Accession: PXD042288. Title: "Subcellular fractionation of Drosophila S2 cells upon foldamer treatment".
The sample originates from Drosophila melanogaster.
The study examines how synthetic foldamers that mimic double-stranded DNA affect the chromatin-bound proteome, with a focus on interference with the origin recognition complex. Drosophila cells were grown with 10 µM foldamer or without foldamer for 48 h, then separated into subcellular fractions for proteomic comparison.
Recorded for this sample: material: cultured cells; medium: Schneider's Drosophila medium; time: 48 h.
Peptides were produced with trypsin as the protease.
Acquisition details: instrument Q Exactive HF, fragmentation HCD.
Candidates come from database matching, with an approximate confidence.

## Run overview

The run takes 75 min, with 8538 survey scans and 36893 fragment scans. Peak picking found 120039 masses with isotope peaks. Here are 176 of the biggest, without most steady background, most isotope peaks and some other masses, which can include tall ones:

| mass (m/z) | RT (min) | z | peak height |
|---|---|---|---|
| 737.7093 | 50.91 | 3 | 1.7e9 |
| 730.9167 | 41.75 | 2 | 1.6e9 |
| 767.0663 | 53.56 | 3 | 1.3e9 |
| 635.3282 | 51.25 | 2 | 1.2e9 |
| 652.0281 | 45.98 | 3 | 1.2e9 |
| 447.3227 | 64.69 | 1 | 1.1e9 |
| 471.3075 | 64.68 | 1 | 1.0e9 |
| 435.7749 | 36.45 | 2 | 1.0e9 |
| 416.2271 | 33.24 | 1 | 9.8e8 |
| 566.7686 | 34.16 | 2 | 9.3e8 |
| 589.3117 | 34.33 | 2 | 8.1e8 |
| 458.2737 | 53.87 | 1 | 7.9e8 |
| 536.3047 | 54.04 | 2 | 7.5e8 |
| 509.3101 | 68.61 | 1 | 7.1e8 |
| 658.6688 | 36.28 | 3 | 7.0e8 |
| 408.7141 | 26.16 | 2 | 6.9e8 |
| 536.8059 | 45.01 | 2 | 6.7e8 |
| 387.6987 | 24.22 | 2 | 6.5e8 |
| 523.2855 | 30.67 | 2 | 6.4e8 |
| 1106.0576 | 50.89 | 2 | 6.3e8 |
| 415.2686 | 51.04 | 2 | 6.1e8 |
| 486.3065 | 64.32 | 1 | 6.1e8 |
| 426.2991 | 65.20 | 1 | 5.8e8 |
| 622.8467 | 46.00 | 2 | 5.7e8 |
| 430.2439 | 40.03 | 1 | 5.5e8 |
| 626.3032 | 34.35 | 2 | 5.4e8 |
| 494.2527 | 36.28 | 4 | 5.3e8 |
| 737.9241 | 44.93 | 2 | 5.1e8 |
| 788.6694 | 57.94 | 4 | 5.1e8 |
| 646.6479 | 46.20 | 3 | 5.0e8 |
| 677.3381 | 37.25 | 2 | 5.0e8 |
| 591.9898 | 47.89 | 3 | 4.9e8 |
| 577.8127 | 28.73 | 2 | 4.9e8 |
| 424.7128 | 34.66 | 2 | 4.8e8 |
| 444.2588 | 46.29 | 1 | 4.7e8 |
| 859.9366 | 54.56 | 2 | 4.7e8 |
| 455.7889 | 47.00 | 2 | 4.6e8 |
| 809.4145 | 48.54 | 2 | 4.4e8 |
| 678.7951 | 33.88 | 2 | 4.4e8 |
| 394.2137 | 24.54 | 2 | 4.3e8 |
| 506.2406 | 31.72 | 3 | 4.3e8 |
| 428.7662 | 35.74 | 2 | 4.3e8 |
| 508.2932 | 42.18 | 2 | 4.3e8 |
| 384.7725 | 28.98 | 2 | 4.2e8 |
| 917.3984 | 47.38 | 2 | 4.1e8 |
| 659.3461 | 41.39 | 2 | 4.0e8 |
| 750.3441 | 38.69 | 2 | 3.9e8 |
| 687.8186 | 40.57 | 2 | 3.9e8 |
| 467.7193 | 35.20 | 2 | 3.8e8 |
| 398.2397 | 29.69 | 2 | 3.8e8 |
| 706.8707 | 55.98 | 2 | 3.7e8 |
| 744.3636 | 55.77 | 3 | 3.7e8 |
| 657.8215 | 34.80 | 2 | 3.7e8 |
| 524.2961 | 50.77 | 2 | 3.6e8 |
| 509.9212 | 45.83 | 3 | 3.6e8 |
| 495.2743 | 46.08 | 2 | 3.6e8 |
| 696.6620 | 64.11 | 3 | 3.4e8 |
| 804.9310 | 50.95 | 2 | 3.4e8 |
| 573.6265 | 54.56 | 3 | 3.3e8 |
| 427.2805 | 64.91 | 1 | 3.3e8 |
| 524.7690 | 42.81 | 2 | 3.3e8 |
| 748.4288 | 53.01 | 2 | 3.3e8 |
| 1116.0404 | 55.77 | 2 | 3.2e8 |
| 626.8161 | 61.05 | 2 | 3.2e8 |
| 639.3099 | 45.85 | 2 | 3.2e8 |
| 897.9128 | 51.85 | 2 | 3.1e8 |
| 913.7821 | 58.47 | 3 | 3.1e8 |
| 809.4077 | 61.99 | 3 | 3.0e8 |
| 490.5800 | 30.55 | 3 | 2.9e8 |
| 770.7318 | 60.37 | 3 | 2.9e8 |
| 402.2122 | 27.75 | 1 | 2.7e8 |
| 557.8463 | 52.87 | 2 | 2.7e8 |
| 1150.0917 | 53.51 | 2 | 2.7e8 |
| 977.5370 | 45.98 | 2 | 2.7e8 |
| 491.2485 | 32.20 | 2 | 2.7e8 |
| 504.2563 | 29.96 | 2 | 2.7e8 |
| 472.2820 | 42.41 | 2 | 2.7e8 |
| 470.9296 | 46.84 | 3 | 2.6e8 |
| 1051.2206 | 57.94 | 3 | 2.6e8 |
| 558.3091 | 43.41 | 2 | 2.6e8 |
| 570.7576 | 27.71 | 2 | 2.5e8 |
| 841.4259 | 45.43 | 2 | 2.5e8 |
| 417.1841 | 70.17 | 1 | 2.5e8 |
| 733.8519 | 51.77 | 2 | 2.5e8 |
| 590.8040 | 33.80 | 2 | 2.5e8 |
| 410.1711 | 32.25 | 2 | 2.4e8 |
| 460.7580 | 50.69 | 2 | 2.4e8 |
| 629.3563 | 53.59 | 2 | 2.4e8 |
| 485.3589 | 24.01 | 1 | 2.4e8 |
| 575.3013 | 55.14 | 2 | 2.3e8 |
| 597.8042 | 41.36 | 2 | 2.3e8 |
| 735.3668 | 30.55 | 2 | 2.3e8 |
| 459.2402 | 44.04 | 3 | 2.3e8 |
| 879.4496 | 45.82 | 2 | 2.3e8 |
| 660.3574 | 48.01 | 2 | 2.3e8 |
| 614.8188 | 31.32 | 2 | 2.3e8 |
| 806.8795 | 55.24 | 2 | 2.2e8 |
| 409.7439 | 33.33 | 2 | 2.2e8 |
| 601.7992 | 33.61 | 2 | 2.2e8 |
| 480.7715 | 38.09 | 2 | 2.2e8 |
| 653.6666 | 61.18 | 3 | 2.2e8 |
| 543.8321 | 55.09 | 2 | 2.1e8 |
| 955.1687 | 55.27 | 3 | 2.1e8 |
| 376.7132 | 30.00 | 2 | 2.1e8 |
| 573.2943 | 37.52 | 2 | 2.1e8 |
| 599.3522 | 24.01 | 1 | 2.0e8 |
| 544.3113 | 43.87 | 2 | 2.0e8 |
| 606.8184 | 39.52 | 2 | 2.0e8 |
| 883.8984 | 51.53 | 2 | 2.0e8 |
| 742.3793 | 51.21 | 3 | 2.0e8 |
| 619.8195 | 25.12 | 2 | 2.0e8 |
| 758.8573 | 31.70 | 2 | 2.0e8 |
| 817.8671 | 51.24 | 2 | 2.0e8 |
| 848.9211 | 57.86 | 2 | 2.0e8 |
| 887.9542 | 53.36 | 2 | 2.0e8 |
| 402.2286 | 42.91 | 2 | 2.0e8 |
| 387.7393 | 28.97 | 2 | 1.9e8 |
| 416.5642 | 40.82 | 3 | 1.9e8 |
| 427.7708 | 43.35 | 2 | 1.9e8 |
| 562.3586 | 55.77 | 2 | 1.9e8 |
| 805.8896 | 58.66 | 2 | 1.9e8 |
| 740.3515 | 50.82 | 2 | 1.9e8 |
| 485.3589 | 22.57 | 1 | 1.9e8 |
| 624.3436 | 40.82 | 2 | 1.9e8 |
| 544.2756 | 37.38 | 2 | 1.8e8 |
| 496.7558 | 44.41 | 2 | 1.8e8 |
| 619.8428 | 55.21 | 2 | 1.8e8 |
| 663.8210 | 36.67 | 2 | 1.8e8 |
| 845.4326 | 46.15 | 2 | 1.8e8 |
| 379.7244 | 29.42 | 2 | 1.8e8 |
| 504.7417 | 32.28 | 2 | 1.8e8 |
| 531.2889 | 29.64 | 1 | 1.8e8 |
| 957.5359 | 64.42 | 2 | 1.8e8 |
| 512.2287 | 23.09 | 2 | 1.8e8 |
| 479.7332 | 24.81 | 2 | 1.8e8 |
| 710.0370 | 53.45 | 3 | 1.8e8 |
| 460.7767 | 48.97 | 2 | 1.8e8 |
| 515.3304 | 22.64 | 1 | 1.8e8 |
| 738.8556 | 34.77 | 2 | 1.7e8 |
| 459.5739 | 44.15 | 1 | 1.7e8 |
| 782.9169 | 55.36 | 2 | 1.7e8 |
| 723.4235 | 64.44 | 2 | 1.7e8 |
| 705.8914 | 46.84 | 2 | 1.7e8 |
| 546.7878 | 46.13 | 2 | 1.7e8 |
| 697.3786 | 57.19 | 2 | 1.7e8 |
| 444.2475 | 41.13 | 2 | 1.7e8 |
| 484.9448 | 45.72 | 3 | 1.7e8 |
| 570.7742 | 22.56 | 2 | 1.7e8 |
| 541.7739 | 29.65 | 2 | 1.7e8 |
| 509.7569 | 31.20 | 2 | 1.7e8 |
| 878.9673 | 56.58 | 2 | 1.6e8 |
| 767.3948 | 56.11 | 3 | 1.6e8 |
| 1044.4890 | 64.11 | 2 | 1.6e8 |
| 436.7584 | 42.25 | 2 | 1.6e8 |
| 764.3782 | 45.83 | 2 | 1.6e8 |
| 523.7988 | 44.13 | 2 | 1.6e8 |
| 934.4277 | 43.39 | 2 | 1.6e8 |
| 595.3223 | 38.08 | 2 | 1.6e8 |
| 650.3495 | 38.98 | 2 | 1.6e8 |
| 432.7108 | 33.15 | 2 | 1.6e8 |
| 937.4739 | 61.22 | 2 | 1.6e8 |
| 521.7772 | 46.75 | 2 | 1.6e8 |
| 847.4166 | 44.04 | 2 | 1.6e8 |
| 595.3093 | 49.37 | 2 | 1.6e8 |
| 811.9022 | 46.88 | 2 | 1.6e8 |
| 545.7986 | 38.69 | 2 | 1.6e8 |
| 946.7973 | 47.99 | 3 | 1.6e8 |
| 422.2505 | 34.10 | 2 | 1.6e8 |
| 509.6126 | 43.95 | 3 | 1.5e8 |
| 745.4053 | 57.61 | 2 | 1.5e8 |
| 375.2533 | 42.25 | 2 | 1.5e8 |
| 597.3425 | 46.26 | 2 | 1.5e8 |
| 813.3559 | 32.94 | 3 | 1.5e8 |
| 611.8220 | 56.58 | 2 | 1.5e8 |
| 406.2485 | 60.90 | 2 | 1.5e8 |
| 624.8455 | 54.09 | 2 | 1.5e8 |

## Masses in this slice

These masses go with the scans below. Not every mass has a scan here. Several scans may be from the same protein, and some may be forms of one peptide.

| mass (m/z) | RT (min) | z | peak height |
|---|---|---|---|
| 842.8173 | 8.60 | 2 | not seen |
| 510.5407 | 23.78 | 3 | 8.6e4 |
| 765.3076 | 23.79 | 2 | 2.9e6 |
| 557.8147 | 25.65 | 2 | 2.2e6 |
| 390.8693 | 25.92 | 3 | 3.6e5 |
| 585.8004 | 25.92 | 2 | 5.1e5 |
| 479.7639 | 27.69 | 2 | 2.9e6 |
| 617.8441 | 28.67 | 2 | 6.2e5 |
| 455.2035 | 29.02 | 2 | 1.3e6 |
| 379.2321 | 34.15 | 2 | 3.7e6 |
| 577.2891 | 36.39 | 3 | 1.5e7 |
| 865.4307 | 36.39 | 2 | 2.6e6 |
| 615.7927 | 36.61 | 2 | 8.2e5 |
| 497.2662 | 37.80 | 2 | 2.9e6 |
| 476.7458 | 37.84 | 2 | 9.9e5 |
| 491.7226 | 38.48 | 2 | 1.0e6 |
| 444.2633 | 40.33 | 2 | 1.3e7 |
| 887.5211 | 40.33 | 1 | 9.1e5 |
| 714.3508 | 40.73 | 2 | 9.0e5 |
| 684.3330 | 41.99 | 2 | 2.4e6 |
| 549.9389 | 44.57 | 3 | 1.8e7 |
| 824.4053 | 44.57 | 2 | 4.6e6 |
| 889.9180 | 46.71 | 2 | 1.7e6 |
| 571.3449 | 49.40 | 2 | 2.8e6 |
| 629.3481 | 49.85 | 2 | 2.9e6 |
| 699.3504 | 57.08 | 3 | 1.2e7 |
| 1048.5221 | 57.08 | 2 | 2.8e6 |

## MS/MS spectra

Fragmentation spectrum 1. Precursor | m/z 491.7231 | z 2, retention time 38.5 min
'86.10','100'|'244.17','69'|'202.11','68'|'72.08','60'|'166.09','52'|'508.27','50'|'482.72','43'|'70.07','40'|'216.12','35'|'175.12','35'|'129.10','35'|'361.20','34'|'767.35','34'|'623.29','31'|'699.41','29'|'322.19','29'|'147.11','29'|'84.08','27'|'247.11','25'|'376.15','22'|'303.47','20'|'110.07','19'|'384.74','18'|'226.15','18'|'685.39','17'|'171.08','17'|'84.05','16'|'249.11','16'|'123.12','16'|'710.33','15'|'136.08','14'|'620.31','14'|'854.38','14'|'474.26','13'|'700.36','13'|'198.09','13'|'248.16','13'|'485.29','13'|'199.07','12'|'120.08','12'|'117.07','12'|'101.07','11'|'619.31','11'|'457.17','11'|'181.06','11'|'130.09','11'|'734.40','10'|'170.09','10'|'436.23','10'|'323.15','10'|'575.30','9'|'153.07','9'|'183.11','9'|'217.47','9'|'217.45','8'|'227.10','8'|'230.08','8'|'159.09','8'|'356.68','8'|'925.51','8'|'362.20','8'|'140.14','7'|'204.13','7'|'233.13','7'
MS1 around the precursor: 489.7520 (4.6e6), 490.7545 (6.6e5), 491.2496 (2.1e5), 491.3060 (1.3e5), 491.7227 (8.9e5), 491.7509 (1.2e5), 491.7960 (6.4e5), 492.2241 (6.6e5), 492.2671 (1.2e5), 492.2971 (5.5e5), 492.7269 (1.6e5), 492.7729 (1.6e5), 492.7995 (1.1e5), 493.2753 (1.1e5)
Ion assignments:
* 84.05 = immonium Q-NH3
* 101.07 = a1
* 120.08 = immonium F
* 159.09 = immonium W
* 175.12 = y1
* 198.09 = b2-H2O
* 199.07 = b2-NH3
* 322.19 = y2
* 457.17 = b5-H2O
* 482.72 = parent-H2O^2
* 508.27 = y3
* 623.29 = y4
* 710.33 = y5
* 767.35 = y6
* 854.38 = y7
Match: QSGSDWFR
Est. probability: 99%
Protein: Ubiquitin-fold modifier-conjugating enzyme 1 (Ufc1, Q7K1Z5)

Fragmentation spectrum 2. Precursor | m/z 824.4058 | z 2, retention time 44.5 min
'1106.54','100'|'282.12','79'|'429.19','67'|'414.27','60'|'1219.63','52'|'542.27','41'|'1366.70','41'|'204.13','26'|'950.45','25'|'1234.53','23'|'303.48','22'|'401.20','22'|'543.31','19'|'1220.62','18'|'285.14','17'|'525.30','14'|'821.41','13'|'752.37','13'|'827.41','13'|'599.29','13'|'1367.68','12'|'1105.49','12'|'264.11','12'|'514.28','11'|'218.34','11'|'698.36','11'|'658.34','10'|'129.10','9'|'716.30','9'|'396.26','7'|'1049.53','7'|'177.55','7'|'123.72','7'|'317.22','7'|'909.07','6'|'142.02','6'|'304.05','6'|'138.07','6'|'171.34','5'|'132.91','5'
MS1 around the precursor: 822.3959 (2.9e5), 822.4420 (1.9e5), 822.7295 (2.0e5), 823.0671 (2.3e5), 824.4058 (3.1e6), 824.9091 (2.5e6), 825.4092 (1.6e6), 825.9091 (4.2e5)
Ion assignments:
* 129.10 = y1-H2O
* 204.13 = y2
* 264.11 = b3-H2O
* 282.12 = b3
* 285.14 = internal-HF
* 317.22 = y3
* 396.26 = y4-H2O
* 401.20 = a4
* 414.27 = y4
* 429.19 = b4
* 514.28 = a5
* 525.30 = y5-H2O
* 542.27 = b5
* 543.31 = y5
* 599.29 = b6
* 658.34 = y6
* 698.36 = b7
* 752.37 = y13^2
* 821.41 = y7
* 827.41 = b8
* 950.45 = y8
* 1049.53 = y9
* 1105.49 = b10
* 1106.54 = y10
* 1219.63 = y11
* 1234.53 = b11
* 1366.70 = y12
Match: SGHFIGVEYDEPLGK
Est. probability: 99%
Protein: LD45244p (Tbcb, Q7K1S6)

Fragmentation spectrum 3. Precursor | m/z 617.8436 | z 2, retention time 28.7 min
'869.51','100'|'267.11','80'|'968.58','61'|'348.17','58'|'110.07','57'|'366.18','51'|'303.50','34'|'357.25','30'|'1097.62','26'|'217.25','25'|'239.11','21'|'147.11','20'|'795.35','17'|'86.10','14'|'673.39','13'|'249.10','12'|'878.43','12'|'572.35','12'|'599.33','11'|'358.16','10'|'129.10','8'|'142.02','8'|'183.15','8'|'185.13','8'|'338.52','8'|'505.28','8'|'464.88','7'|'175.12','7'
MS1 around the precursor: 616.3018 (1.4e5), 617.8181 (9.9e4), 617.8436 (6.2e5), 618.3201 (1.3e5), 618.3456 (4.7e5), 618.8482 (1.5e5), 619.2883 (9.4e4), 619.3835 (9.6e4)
Ion assignments:
* 86.10 = immonium L/I
* 110.07 = immonium H
* 129.10 = y1-H2O
* 147.11 = y1
* 239.11 = a2
* 249.10 = b2-H2O
* 267.11 = b2
* 348.17 = b3-H2O
* 357.25 = y3
* 366.18 = b3
* 572.35 = y5
* 673.39 = y6
* 869.51 = y8
* 878.43 = b8
* 968.58 = y9
* 1097.62 = y10
Match: HEVPVTSQPIK
Est. probability: 99%
Protein: Pseudouridylate synthase RPUSD2 (RluA-2, Q9VKU8)

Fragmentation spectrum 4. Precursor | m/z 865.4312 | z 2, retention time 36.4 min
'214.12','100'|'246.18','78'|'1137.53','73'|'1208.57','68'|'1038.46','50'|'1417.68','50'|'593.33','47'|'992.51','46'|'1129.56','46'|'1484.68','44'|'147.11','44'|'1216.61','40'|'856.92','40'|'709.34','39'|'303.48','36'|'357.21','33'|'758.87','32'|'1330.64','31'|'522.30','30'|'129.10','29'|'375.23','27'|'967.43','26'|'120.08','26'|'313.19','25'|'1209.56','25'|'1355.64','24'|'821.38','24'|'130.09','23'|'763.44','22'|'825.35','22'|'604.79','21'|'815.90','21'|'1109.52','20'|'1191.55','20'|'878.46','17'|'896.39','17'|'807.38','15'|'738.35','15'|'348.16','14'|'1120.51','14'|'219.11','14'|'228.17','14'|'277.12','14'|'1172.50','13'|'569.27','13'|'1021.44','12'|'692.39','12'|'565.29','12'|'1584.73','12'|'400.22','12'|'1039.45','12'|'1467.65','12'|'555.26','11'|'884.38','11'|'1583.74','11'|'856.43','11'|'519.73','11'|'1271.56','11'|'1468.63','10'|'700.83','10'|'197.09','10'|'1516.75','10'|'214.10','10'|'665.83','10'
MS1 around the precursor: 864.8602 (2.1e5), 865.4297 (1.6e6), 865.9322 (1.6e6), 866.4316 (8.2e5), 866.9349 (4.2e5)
Ion assignments:
* 120.08 = immonium F
* 129.10 = y1-H2O
* 130.09 = y1-NH3
* 147.11 = y1
* 197.09 = b2-NH3
* 214.12 = b2
* 219.11 = internal-AF
* 228.17 = y2-H2O
* 246.18 = y2
* 277.12 = internal-FE
* 313.19 = b3
* 348.16 = internal-AFE
* 357.21 = y3-H2O
* 375.23 = y3
* 400.22 = b4
* 519.73 = b10^2
* 522.30 = y4
* 565.29 = y10^2
* 569.27 = b11^2
* 593.33 = y5
* 604.79 = b12^2
* 665.83 = y12^2
* 700.83 = y13-NH3^2
* 709.34 = y13^2
* 738.35 = b7
* 758.87 = y14^2
* 763.44 = y7
* 807.38 = y15-NH3^2
* 815.90 = y15^2
* 856.43 = parent-H2O^2
* 856.92 = parent-NH3^2
* 878.46 = y8
* 967.43 = b9
* 992.51 = y9
* 1021.44 = b10-NH3
* 1038.46 = b10
* 1120.51 = b11-NH3
* 1129.56 = y10
* 1137.53 = b11
* 1191.55 = b12-NH3
* 1208.57 = b12
* 1216.61 = y11
* 1330.64 = y12
* 1355.64 = b13
* 1417.68 = y13
* 1467.65 = b14-NH3
* 1484.68 = b14
* 1516.75 = y14
* 1583.74 = b15
* 1584.73 = b15 M+1
Match: VNVSNSHNDAVAFEVK
Est. probability: 99%
Protein: LD45244p (Tbcb, Q7K1S6)

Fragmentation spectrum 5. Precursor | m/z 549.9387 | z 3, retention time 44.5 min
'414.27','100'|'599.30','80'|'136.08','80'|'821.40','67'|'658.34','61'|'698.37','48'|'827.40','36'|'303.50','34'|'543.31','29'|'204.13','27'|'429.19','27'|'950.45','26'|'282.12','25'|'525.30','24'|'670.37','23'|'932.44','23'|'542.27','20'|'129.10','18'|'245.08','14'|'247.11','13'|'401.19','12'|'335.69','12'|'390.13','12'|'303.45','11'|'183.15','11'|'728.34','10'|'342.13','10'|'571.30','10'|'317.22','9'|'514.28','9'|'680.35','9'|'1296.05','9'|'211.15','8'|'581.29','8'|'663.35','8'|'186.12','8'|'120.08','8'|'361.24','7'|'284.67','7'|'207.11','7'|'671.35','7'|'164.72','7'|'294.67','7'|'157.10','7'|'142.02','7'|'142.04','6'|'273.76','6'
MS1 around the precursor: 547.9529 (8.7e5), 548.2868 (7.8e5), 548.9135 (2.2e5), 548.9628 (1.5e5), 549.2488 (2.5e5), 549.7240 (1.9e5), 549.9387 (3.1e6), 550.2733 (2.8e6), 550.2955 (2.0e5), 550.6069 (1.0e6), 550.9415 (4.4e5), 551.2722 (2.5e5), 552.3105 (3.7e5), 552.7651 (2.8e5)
The same neutral mass as scan 2, in a different charge state and at about the same time. Shared peaks include scan 2's b8, y2, y3, y4, y5, y6, y7 and y8.
Ion assignments:
* 120.08 = immonium F
* 129.10 = y1-H2O
* 136.08 = immonium Y
* 157.10 = internal-GV
* 183.15 = internal-PL-CO
* 186.12 = y2-H2O
* 204.13 = y2
* 211.15 = internal-PL
* 245.08 = internal-DE
* 282.12 = b3
* 317.22 = y3
* 401.19 = a4
* 414.27 = y4
* 429.19 = b4
* 514.28 = a5
* 525.30 = y5-H2O
* 542.27 = b5
* 543.31 = y5
* 571.30 = a6
* 581.29 = b6-H2O
* 599.30 = b6
* 658.34 = y6
* 670.37 = a7
* 680.35 = b7-H2O
* 698.37 = b7
* 821.40 = y7
* 827.40 = b8
* 932.44 = y8-H2O
* 950.45 = y8
Match: SGHFIGVEYDEPLGK
Est. probability: 99%
Protein: LD45244p (Tbcb, Q7K1S6)

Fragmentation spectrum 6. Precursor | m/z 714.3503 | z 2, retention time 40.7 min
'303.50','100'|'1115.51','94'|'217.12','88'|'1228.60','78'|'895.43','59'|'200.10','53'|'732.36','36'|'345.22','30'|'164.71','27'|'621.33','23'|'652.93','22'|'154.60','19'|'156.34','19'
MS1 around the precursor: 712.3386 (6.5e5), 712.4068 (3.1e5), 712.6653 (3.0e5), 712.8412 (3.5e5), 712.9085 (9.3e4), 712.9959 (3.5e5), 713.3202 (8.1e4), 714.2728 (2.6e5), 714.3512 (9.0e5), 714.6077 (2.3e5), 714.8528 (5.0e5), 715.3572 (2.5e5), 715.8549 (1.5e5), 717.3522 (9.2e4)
Ion assignments:
* 200.10 = b2
* 345.22 = y3
* 732.36 = y7
* 895.43 = y8
* 1115.51 = y10
* 1228.60 = y11
Match: AQLGYYANSDGLR
Est. probability: 90%
Protein: LD45244p (Tbcb, Q7K1S6)

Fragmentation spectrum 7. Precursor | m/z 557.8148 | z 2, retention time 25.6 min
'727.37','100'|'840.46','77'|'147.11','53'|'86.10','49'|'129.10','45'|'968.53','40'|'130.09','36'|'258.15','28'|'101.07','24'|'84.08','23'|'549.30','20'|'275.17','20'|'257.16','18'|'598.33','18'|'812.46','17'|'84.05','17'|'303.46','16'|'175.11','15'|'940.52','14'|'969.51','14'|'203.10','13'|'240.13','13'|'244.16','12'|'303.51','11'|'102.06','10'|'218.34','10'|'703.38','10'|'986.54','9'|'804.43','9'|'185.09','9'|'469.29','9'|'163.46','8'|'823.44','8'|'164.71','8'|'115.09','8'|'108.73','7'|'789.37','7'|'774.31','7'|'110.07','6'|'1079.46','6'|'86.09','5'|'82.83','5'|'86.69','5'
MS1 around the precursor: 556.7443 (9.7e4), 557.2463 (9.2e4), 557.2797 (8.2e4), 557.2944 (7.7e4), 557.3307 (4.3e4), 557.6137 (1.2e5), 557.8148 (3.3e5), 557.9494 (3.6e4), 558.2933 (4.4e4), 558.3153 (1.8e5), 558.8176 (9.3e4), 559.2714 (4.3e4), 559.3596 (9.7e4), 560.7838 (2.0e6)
Ion assignments:
* 84.05 = immonium E-H2O
* 84.08 = immonium K-NH3
* 86.10 = immonium L/I
* 101.07 = immonium Q
* 102.06 = immonium E
* 129.10 = y1-H2O
* 130.09 = y1-NH3
* 147.11 = y1
* 257.16 = y2-H2O
* 258.15 = y2-NH3
* 275.17 = y2
* 469.29 = b4
* 549.30 = parent-NH3^2
* 598.33 = b5
* 727.37 = b6
* 812.46 = a7
* 823.44 = b7-NH3
* 840.46 = b7
* 940.52 = y8-H2O
* 968.53 = b8
Match: RLQAEEIQK
Est. probability: 99%
Protein: LD45244p (Tbcb, Q7K1S6)

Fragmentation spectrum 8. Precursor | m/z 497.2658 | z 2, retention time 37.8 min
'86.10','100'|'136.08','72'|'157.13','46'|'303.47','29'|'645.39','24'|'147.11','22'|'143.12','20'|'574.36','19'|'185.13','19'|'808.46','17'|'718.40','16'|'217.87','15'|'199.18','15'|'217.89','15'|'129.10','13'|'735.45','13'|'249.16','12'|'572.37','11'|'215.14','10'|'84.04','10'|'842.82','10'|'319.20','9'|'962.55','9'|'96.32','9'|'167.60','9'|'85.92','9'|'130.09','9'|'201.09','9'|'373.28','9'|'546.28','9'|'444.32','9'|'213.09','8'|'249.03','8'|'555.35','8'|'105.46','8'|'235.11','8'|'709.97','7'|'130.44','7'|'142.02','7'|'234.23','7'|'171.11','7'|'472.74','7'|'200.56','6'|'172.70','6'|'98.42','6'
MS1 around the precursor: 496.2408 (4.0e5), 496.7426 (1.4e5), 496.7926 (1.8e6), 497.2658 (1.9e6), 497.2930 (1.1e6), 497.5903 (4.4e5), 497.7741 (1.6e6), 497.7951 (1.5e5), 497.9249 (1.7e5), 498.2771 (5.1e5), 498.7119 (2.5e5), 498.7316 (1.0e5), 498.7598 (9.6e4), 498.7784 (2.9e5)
Ion assignments:
* 84.04 = immonium E-H2O
* 86.10 = immonium L/I
* 129.10 = y1-H2O
* 130.09 = y1-NH3
* 136.08 = immonium Y
* 147.11 = y1
* 373.28 = y3
* 444.32 = y4
* 555.35 = y5-NH3
* 572.37 = y5
* 718.40 = y6-NH3
* 735.45 = y6
Match: EEYQALIK
Est. probability: 99%
Protein: Ubiquitin-fold modifier-conjugating enzyme 1 (Ufc1, Q7K1Z5)

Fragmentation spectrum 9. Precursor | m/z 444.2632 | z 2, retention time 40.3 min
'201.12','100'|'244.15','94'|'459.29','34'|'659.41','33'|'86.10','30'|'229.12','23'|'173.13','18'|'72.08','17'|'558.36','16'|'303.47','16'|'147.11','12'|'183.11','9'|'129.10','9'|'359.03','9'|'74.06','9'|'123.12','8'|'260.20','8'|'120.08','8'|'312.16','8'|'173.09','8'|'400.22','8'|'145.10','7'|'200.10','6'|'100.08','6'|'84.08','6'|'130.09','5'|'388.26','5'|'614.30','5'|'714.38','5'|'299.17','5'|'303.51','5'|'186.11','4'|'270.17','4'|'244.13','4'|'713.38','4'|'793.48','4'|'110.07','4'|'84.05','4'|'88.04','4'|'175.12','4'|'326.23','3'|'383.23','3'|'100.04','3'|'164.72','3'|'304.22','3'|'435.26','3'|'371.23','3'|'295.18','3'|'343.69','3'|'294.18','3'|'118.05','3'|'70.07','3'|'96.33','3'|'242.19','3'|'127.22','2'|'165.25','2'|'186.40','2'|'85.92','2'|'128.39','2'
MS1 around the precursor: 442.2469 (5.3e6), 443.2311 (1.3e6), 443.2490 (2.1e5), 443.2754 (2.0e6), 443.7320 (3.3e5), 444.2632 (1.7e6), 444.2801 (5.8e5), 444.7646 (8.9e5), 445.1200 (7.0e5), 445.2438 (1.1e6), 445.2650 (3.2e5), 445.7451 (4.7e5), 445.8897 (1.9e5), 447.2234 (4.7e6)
Ion assignments:
* 72.08 = immonium V
* 74.06 = immonium T
* 84.05 = immonium Q-NH3
* 84.08 = immonium K-NH3
* 86.10 = immonium L/I
* 88.04 = a1
* 129.10 = y1-H2O
* 130.09 = y1-NH3
* 147.11 = y1
* 200.10 = internal-AQ
* 201.12 = a2
* 229.12 = b2
* 242.19 = y2-H2O
* 260.20 = y2
* 299.17 = internal-VAQ
* 312.16 = b3-H2O
* 371.23 = y3-NH3
* 388.26 = y3
* 400.22 = internal-TVAQ
* 435.26 = parent-H2O^2
* 459.29 = y4
* 558.36 = y5
* 659.41 = y6
Match: DLTVAQLK
Est. probability: 99%
Protein: LD45244p (Tbcb, Q7K1S6)

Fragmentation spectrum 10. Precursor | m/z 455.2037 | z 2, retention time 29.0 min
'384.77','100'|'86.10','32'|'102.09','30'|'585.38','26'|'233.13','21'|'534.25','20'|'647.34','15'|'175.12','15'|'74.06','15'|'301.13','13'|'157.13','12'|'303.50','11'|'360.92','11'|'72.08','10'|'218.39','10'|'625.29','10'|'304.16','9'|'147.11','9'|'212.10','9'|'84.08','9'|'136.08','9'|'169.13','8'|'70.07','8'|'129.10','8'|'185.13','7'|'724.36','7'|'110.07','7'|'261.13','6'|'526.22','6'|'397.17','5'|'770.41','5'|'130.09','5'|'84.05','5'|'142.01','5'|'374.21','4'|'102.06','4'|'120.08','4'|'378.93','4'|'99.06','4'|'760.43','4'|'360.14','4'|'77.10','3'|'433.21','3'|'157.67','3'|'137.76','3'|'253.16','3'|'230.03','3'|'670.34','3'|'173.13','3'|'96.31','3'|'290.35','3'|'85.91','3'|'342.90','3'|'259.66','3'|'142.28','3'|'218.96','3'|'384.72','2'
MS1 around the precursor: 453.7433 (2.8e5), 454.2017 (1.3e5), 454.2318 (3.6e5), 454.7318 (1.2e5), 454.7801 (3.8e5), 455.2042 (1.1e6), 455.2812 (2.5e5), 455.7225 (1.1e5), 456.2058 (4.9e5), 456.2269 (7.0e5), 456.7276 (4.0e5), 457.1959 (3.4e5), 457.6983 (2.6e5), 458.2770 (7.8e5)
Ion assignments: none
Match: not identified

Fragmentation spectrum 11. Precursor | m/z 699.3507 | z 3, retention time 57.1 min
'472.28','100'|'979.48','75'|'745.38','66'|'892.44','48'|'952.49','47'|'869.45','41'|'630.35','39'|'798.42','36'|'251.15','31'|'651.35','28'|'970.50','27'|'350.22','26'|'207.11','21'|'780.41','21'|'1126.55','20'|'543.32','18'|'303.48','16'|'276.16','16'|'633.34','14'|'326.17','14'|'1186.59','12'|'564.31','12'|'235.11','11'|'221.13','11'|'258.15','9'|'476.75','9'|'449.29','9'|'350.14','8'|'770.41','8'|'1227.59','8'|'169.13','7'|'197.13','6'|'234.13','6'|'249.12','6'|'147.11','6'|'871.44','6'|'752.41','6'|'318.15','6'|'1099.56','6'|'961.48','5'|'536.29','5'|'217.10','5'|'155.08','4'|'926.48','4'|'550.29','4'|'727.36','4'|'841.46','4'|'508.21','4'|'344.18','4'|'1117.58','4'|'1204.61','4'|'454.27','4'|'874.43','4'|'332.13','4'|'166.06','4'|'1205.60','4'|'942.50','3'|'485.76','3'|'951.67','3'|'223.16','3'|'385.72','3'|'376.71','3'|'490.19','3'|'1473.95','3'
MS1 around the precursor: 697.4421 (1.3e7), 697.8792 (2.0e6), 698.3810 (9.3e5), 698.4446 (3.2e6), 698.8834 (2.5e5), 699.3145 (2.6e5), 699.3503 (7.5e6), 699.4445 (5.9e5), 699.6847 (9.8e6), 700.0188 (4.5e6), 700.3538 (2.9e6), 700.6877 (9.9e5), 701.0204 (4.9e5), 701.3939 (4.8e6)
Ion assignments:
* 147.11 = y1
* 169.13 = internal-PV-CO
* 197.13 = internal-PV
* 207.11 = internal-SF-CO
* 217.10 = internal-SF-H2O
* 221.13 = internal-TF-CO
* 223.16 = a2
* 235.11 = internal-SF
* 249.12 = internal-TF
* 251.15 = b2
* 258.15 = y2-H2O
* 276.16 = y2
* 326.17 = internal-PVE
* 350.14 = internal-DSF
* 350.22 = b3
* 449.29 = b4
* 454.27 = y4-H2O
* 472.28 = y4
* 476.75 = b9-H2O^2
* 485.76 = b9^2
* 543.32 = y5
* 550.29 = b10-H2O^2
* 564.31 = b5
* 630.35 = y6
* 633.34 = b6-H2O
* 651.35 = b6
* 727.36 = y7-H2O
* 745.38 = y7
* 780.41 = b7-H2O
* 798.42 = b7
* 841.46 = a8
* 869.45 = b8
* 874.43 = y8-H2O
* 892.44 = y8
* 942.50 = a9
* 952.49 = b9-H2O
* 970.50 = b9
* 979.48 = y9
* 1099.56 = b10-H2O
* 1126.55 = y10
* 1186.59 = b11-H2O
* 1204.61 = b11
* 1227.59 = y11
Match: LHVVDSFATFSFDSAPVEK
Est. probability: 99%
Protein: LD45244p (Tbcb, Q7K1S6)

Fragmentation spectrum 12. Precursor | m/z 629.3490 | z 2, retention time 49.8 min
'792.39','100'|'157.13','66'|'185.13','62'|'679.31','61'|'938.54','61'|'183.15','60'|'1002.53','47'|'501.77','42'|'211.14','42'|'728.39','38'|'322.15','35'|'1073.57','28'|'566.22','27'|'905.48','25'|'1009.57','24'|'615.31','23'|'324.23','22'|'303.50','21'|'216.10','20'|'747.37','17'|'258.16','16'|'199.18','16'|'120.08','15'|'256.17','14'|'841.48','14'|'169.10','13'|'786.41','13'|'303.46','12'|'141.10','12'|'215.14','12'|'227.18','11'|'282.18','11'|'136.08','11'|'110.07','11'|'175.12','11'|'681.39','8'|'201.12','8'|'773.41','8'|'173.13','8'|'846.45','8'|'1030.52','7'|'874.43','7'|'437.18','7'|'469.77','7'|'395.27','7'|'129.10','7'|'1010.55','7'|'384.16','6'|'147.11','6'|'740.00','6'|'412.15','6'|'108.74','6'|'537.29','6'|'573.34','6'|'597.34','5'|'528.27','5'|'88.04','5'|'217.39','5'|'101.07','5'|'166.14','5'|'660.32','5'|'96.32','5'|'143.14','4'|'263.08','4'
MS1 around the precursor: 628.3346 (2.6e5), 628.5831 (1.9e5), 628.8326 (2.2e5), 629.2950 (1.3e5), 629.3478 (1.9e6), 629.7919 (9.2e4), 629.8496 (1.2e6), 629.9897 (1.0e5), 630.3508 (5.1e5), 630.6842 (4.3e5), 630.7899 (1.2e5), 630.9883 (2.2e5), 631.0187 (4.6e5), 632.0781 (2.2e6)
Ion assignments:
* 88.04 = immonium D
* 141.10 = internal-AP-CO
* 157.13 = a2
* 169.10 = internal-AP
* 175.12 = y1
* 183.15 = internal-PI-CO
* 185.13 = b2
* 199.18 = internal-IL-CO
* 211.14 = internal-PI
* 227.18 = internal-IL
* 256.17 = b3
* 258.16 = y2-CH4SO
* 282.18 = internal-IAP
* 322.15 = y2
* 324.23 = internal-PIL
* 395.27 = internal-IAPI
* 437.18 = y3
* 469.77 = y8-CH4SO^2
* 501.77 = y8^2
* 537.29 = y9^2
* 566.22 = y4
* 615.31 = y5-CH4SO
* 679.31 = y5
* 728.39 = y6-CH4SO
* 792.39 = y6
* 841.48 = y7-CH4SO
* 905.48 = y7
* 938.54 = y8-CH4SO
* 1002.53 = y8
* 1009.57 = y9-CH4SO
* 1073.57 = y9
Match: AIAPILLEDM(ox)R
Est. probability: 99%
Protein: Integrator complex subunit 11 (IntS11, Q9VAH9)

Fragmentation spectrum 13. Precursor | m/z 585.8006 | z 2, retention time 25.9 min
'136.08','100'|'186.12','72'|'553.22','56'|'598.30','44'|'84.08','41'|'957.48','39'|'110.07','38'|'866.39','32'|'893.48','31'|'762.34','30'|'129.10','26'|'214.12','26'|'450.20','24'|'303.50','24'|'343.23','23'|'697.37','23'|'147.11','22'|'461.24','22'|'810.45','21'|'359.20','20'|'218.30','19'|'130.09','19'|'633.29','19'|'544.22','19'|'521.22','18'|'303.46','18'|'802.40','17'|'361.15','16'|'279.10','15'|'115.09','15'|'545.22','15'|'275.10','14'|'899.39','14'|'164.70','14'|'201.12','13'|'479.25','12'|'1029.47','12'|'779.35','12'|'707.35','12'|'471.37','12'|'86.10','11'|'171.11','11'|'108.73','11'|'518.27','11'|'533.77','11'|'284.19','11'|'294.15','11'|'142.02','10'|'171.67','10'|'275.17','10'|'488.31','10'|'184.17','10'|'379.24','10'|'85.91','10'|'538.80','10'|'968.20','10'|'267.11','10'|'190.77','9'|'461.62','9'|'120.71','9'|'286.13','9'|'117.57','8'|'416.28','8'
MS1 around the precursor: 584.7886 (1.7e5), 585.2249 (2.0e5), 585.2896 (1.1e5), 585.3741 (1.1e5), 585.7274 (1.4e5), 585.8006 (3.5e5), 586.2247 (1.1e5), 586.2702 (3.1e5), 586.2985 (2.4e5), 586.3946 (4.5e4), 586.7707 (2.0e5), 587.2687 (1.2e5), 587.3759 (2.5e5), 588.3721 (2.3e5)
Ion assignments:
* 84.08 = immonium K-NH3
* 86.10 = immonium L/I
* 110.07 = immonium H
* 129.10 = y1-H2O
* 130.09 = y1-NH3
* 147.11 = y1
* 186.12 = a2
* 214.12 = b2
* 275.17 = y3
* 361.15 = b3
* 461.24 = y5
* 479.25 = y9^2
* 598.30 = y6
* 697.37 = y7
* 810.45 = y8
* 957.48 = y9
Match: NVM(ox)LVHGEAGK
Est. probability: 99%
Protein: Integrator complex subunit 11 (IntS11, Q9VAH9)

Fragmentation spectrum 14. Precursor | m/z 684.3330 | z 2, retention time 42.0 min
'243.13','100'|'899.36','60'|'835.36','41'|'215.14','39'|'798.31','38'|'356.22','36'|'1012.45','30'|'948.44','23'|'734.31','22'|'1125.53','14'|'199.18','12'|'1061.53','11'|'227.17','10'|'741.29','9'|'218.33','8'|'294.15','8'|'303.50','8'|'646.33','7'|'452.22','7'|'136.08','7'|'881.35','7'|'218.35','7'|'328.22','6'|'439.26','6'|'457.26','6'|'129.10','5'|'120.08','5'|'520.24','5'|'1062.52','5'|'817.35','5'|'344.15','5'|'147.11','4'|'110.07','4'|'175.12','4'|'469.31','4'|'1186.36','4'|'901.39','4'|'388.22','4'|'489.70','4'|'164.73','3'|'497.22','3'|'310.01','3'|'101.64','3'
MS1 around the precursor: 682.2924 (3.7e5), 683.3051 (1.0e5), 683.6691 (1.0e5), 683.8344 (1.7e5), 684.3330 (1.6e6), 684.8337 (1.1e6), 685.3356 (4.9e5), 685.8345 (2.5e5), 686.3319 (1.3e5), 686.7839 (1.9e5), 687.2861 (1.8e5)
Ion assignments:
* 129.10 = y1-H2O
* 147.11 = y1
* 199.18 = internal-IL-CO
* 215.14 = a2
* 227.17 = internal-IL
* 243.13 = b2
* 294.15 = y2
* 328.22 = a3
* 356.22 = b3
* 452.22 = y4
* 457.26 = internal-EILT
* 469.31 = b4
* 734.31 = y8-CH4SO
* 741.29 = y7
* 798.31 = y8
* 835.36 = y9-CH4SO
* 881.35 = y9-H2O
* 899.36 = y9
* 948.44 = y10-CH4SO
* 1012.45 = y10
* 1061.53 = y11-CH4SO
* 1125.53 = y11
Match: LEILTGGC[+58.0055]AGTM[+15.9949]K
Est. probability: 90%
Protein: LD45244p (Tbcb, Q7K1S6)

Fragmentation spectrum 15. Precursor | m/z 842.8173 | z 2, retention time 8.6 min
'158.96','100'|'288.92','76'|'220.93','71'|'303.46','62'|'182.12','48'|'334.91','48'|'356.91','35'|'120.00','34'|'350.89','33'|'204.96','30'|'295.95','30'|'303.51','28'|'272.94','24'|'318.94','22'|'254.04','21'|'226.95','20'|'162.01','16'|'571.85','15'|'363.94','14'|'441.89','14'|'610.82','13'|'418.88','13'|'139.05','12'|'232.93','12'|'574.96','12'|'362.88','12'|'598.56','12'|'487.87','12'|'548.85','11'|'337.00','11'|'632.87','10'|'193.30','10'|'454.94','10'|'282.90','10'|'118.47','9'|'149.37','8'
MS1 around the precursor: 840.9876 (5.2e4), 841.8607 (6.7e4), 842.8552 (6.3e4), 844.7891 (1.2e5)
Ion assignments: none
Match: unidentified

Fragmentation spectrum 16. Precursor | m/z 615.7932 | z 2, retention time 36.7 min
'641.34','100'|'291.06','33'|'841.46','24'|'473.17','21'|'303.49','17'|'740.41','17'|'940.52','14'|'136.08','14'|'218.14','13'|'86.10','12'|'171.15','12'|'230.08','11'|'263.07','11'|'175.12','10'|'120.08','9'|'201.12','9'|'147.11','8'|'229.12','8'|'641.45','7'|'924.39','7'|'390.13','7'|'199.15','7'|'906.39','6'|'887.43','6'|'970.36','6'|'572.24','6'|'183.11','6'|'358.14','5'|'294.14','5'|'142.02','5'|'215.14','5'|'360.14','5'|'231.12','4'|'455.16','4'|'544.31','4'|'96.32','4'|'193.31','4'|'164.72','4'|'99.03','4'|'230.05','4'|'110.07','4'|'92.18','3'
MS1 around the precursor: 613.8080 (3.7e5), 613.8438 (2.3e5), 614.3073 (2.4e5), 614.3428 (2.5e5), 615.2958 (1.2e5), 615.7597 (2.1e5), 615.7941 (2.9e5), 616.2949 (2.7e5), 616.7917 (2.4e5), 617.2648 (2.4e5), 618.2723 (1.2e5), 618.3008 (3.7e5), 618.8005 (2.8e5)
Ion assignments:
* 175.12 = y1
* 183.11 = internal-VT-H2O
* 201.12 = internal-VT
* 229.12 = internal-EV
* 263.07 = a2
* 291.06 = b2
* 390.13 = b3
* 473.17 = b4-H2O
* 572.24 = b5-H2O
* 641.34 = y6
* 740.41 = y7
* 841.46 = y8
* 940.52 = y9
Match: C[+58.0055]EVTVPGNPTR
Est. probability: 90%
Protein: LD45244p (Tbcb, Q7K1S6)

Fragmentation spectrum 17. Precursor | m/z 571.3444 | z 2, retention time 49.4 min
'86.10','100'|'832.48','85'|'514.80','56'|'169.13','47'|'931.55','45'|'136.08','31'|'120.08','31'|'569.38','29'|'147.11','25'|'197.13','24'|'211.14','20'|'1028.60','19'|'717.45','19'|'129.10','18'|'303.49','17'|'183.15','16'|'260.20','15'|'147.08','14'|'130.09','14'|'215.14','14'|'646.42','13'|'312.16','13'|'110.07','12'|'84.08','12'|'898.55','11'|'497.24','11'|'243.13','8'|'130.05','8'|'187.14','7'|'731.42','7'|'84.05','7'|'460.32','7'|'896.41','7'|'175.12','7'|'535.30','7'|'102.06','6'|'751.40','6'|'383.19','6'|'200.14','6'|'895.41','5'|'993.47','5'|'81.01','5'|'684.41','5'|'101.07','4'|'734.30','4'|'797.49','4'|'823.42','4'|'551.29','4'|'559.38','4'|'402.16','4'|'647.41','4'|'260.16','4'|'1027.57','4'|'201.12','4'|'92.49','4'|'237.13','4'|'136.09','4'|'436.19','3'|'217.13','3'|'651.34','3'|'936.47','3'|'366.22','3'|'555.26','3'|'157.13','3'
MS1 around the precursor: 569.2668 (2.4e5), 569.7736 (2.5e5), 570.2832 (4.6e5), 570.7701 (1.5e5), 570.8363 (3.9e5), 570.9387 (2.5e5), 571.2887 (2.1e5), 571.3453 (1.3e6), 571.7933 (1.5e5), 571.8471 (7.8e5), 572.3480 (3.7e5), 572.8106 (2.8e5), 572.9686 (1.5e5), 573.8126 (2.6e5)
Ion assignments:
* 84.08 = immonium K-NH3
* 86.10 = immonium L/I
* 129.10 = y1-H2O
* 130.09 = y1-NH3
* 147.11 = y1
* 169.13 = internal-PV-CO
* 183.15 = a2
* 197.13 = internal-PV
* 201.12 = internal-SL
* 211.14 = b2
* 260.20 = y2
* 312.16 = internal-PVD
* 383.19 = internal-PVDA
* 460.32 = y4
* 514.80 = y10^2
* 559.38 = y5
* 646.42 = y6
* 717.45 = y7
* 751.40 = b8-H2O
* 832.48 = y8
* 931.55 = y9
* 1028.60 = y10
Match: IPVDASVSLLK
Est. probability: 99%
Protein: Integrator complex subunit 11 (IntS11, Q9VAH9)

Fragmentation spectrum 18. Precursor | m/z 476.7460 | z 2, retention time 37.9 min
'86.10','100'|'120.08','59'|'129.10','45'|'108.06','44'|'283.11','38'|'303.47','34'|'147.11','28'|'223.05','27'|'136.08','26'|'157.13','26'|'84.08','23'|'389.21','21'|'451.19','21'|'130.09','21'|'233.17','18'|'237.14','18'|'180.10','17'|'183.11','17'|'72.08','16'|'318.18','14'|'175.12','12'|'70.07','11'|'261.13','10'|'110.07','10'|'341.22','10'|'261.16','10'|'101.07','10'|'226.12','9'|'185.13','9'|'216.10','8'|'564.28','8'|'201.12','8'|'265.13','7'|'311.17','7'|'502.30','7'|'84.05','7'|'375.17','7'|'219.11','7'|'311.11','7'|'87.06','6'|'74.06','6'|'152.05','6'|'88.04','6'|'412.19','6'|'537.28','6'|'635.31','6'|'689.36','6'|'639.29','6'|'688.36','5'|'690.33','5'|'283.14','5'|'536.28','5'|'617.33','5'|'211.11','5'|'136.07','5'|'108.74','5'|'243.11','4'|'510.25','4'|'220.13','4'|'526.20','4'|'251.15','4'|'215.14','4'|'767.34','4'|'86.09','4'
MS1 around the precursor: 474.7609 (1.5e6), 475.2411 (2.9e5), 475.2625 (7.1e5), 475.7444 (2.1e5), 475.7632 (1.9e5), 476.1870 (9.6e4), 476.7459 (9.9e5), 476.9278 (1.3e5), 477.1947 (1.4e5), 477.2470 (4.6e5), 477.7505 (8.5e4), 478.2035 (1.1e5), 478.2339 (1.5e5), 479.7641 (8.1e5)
Ion assignments: none
Match: unassigned

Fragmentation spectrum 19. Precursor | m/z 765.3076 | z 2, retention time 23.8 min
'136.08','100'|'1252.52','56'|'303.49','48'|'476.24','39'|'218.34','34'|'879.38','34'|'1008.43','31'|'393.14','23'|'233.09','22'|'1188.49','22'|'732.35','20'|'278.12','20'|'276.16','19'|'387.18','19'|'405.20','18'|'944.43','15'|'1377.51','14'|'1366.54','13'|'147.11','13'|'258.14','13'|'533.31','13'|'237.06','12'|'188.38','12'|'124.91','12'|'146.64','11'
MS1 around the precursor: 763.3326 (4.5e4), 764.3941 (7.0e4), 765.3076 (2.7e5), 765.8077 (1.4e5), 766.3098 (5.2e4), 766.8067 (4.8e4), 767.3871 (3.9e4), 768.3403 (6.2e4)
Ion assignments:
* 136.08 = immonium Y
* 147.11 = y1
* 258.14 = y2-H2O
* 276.16 = y2
* 278.12 = b2
* 387.18 = y3-H2O
* 393.14 = b3
* 405.20 = y3
* 476.24 = y4
* 732.35 = y6
* 879.38 = y7
* 944.43 = y8-CH4SO
* 1008.43 = y8
* 1366.54 = y11
Match: YNDEEM(ox)QQAEEK
Est. probability: 99%
Protein: LD45244p (Tbcb, Q7K1S6)

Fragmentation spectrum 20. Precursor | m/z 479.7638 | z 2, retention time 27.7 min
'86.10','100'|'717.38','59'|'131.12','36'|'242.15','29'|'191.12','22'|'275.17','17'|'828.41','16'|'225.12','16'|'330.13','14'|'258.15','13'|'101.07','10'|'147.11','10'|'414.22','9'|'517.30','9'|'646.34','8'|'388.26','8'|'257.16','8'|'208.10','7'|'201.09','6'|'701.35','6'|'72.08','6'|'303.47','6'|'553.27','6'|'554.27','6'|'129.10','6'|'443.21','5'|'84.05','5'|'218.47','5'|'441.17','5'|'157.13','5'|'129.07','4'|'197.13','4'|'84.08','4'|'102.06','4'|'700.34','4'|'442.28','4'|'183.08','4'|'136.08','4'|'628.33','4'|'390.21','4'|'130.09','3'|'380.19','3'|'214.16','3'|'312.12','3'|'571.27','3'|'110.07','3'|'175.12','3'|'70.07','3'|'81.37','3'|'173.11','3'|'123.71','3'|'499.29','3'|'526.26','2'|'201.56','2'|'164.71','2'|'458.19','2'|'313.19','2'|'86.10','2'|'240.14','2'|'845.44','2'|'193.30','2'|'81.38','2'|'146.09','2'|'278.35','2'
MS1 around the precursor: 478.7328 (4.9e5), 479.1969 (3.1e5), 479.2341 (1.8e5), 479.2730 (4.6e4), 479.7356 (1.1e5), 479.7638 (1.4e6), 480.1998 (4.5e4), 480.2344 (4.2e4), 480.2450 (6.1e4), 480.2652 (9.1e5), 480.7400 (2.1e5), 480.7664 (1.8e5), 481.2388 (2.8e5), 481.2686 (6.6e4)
Relative to scan 7, this peptide measures about 156.10 Da lighter. The peaks in common include that scan's y1 and y2. Shifted by that mass: scan 7's b4 to 313.19 (b3 here), b6 to 571.27 (b5 here).
Ion assignments:
* 84.05 = immonium E-H2O
* 84.08 = immonium K-NH3
* 86.10 = immonium L/I
* 101.07 = immonium Q
* 102.06 = immonium E
* 129.10 = y1-H2O
* 130.09 = y1-NH3
* 147.11 = y1
* 183.08 = internal-AE-H2O
* 201.09 = internal-AE
* 214.16 = a2
* 225.12 = b2-NH3
* 242.15 = b2
* 257.16 = y2-H2O
* 258.15 = y2-NH3
* 275.17 = y2
* 312.12 = internal-AEE-H2O
* 313.19 = b3
* 330.13 = internal-AEE
* 388.26 = y3
* 414.22 = y7-H2O^2
* 443.21 = internal-AEEI
* 458.19 = internal-QAEE
* 499.29 = y4-H2O
* 517.30 = y4
* 571.27 = b5
* 628.33 = y5-H2O
* 646.34 = y5
* 717.38 = y6
* 828.41 = y7-NH3
* 845.44 = y7
Match: LQAEEIQK
Est. probability: 99%
Protein: LD45244p (Tbcb, Q7K1S6)

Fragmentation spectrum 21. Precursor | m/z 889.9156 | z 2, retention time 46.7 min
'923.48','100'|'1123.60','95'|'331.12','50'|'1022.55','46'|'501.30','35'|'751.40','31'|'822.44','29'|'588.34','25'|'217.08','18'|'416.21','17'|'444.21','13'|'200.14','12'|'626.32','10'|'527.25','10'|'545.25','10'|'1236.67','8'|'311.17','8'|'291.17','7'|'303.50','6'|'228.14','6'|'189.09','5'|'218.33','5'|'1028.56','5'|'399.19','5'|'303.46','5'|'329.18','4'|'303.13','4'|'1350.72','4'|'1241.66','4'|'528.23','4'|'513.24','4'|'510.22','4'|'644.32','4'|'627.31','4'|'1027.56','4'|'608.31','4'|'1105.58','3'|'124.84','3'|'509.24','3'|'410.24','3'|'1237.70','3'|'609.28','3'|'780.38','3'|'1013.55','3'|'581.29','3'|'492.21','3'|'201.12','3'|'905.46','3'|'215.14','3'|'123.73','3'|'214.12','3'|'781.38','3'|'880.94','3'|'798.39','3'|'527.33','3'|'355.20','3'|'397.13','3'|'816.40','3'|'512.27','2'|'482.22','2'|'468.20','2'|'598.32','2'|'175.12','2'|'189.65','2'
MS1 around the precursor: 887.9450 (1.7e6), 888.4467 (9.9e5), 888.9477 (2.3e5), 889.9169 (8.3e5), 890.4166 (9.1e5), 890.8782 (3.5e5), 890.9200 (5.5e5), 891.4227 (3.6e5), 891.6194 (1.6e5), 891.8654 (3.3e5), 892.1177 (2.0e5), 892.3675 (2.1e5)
Ion assignments: none
Match: unknown

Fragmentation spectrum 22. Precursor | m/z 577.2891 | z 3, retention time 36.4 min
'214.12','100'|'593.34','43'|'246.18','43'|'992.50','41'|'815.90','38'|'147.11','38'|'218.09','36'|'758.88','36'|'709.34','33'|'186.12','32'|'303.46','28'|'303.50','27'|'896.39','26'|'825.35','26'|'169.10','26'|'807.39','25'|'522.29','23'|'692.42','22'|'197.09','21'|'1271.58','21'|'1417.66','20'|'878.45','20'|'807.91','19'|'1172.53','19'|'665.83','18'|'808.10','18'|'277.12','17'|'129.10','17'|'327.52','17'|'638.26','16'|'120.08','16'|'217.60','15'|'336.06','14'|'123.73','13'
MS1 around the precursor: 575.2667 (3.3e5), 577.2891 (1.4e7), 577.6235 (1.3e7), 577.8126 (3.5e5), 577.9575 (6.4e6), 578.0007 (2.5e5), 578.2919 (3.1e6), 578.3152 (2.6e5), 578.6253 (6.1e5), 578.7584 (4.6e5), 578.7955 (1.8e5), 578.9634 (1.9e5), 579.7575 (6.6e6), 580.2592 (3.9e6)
Same neutral mass as scan 4, in a different charge state and at about the same time. The peaks in common include scan 4's y5, y8, y9, y12^2, y13, y13^2, y14^2 and y15^2.
Ion assignments:
* 120.08 = immonium F
* 129.10 = y1-H2O
* 147.11 = y1
* 186.12 = a2
* 197.09 = b2-NH3
* 214.12 = b2
* 246.18 = y2
* 277.12 = internal-FE
* 522.29 = y4
* 593.34 = y5
* 665.83 = y12^2
* 709.34 = y13^2
* 758.88 = y14^2
* 807.39 = y15-NH3^2
* 815.90 = y15^2
* 878.45 = y8
* 992.50 = y9
* 1417.66 = y13
Match: VNVSNSHNDAVAFEVK
Est. probability: 99%
Protein: LD45244p (Tbcb, Q7K1S6)

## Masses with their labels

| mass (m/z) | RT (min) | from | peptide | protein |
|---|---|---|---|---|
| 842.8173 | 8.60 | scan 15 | unassigned | - |
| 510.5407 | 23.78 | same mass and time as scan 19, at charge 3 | YNDEEM(ox)QQAEEK | Tbcb |
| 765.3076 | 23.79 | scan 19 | YNDEEM(ox)QQAEEK | Tbcb |
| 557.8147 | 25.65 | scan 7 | RLQAEEIQK | Tbcb |
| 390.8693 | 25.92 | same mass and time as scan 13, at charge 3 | NVM(ox)LVHGEAGK | IntS11 |
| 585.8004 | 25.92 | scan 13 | NVM(ox)LVHGEAGK | IntS11 |
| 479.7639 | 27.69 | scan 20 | LQAEEIQK | Tbcb |
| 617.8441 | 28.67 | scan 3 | HEVPVTSQPIK | RluA-2 |
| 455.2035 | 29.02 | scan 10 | unassigned | - |
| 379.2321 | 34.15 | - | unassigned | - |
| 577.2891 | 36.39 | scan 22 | VNVSNSHNDAVAFEVK | Tbcb |
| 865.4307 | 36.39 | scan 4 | VNVSNSHNDAVAFEVK | Tbcb |
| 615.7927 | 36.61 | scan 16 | C[+58.0055]EVTVPGNPTR | Tbcb |
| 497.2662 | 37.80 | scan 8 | EEYQALIK | Ufc1 |
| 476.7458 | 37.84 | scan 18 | unassigned | - |
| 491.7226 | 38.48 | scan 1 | QSGSDWFR | Ufc1 |
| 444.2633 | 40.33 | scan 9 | DLTVAQLK | Tbcb |
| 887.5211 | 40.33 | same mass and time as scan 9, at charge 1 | DLTVAQLK | Tbcb |
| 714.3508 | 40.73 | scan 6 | AQLGYYANSDGLR | Tbcb |
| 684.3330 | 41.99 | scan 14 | LEILTGGC[+58.0055]AGTM[+15.9949]K | Tbcb |
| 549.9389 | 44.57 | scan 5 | SGHFIGVEYDEPLGK | Tbcb |
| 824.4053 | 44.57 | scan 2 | SGHFIGVEYDEPLGK | Tbcb |
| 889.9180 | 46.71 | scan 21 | unassigned | - |
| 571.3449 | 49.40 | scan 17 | IPVDASVSLLK | IntS11 |
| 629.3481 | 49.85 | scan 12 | AIAPILLEDM(ox)R | IntS11 |
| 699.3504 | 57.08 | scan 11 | LHVVDSFATFSFDSAPVEK | Tbcb |
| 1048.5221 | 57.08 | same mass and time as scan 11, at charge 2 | LHVVDSFATFSFDSAPVEK | Tbcb |

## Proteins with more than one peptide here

- Scans 1 and 8: 2 peptides of Ubiquitin-fold modifier-conjugating enzyme 1 (Ufc1, Q7K1Z5). These scans cover residues 34-41 and 48-55 of its 164 residues.
- Scans 2, 4, 5, 6, 7, 9, 11, 14, 16, 19, 20 and 22: 10 peptides of LD45244p (Tbcb, Q7K1S6). These scans cover residues 42-57, 61-68, 71-83, 101-132, 159-170, 172-180, 191-201 and 215-229 of its 271 residues.
- Scans 12, 13 and 17: 3 peptides of Integrator complex subunit 11 (IntS11, Q9VAH9). These scans cover residues 98-108, 409-419 and 452-462 of its 597 residues.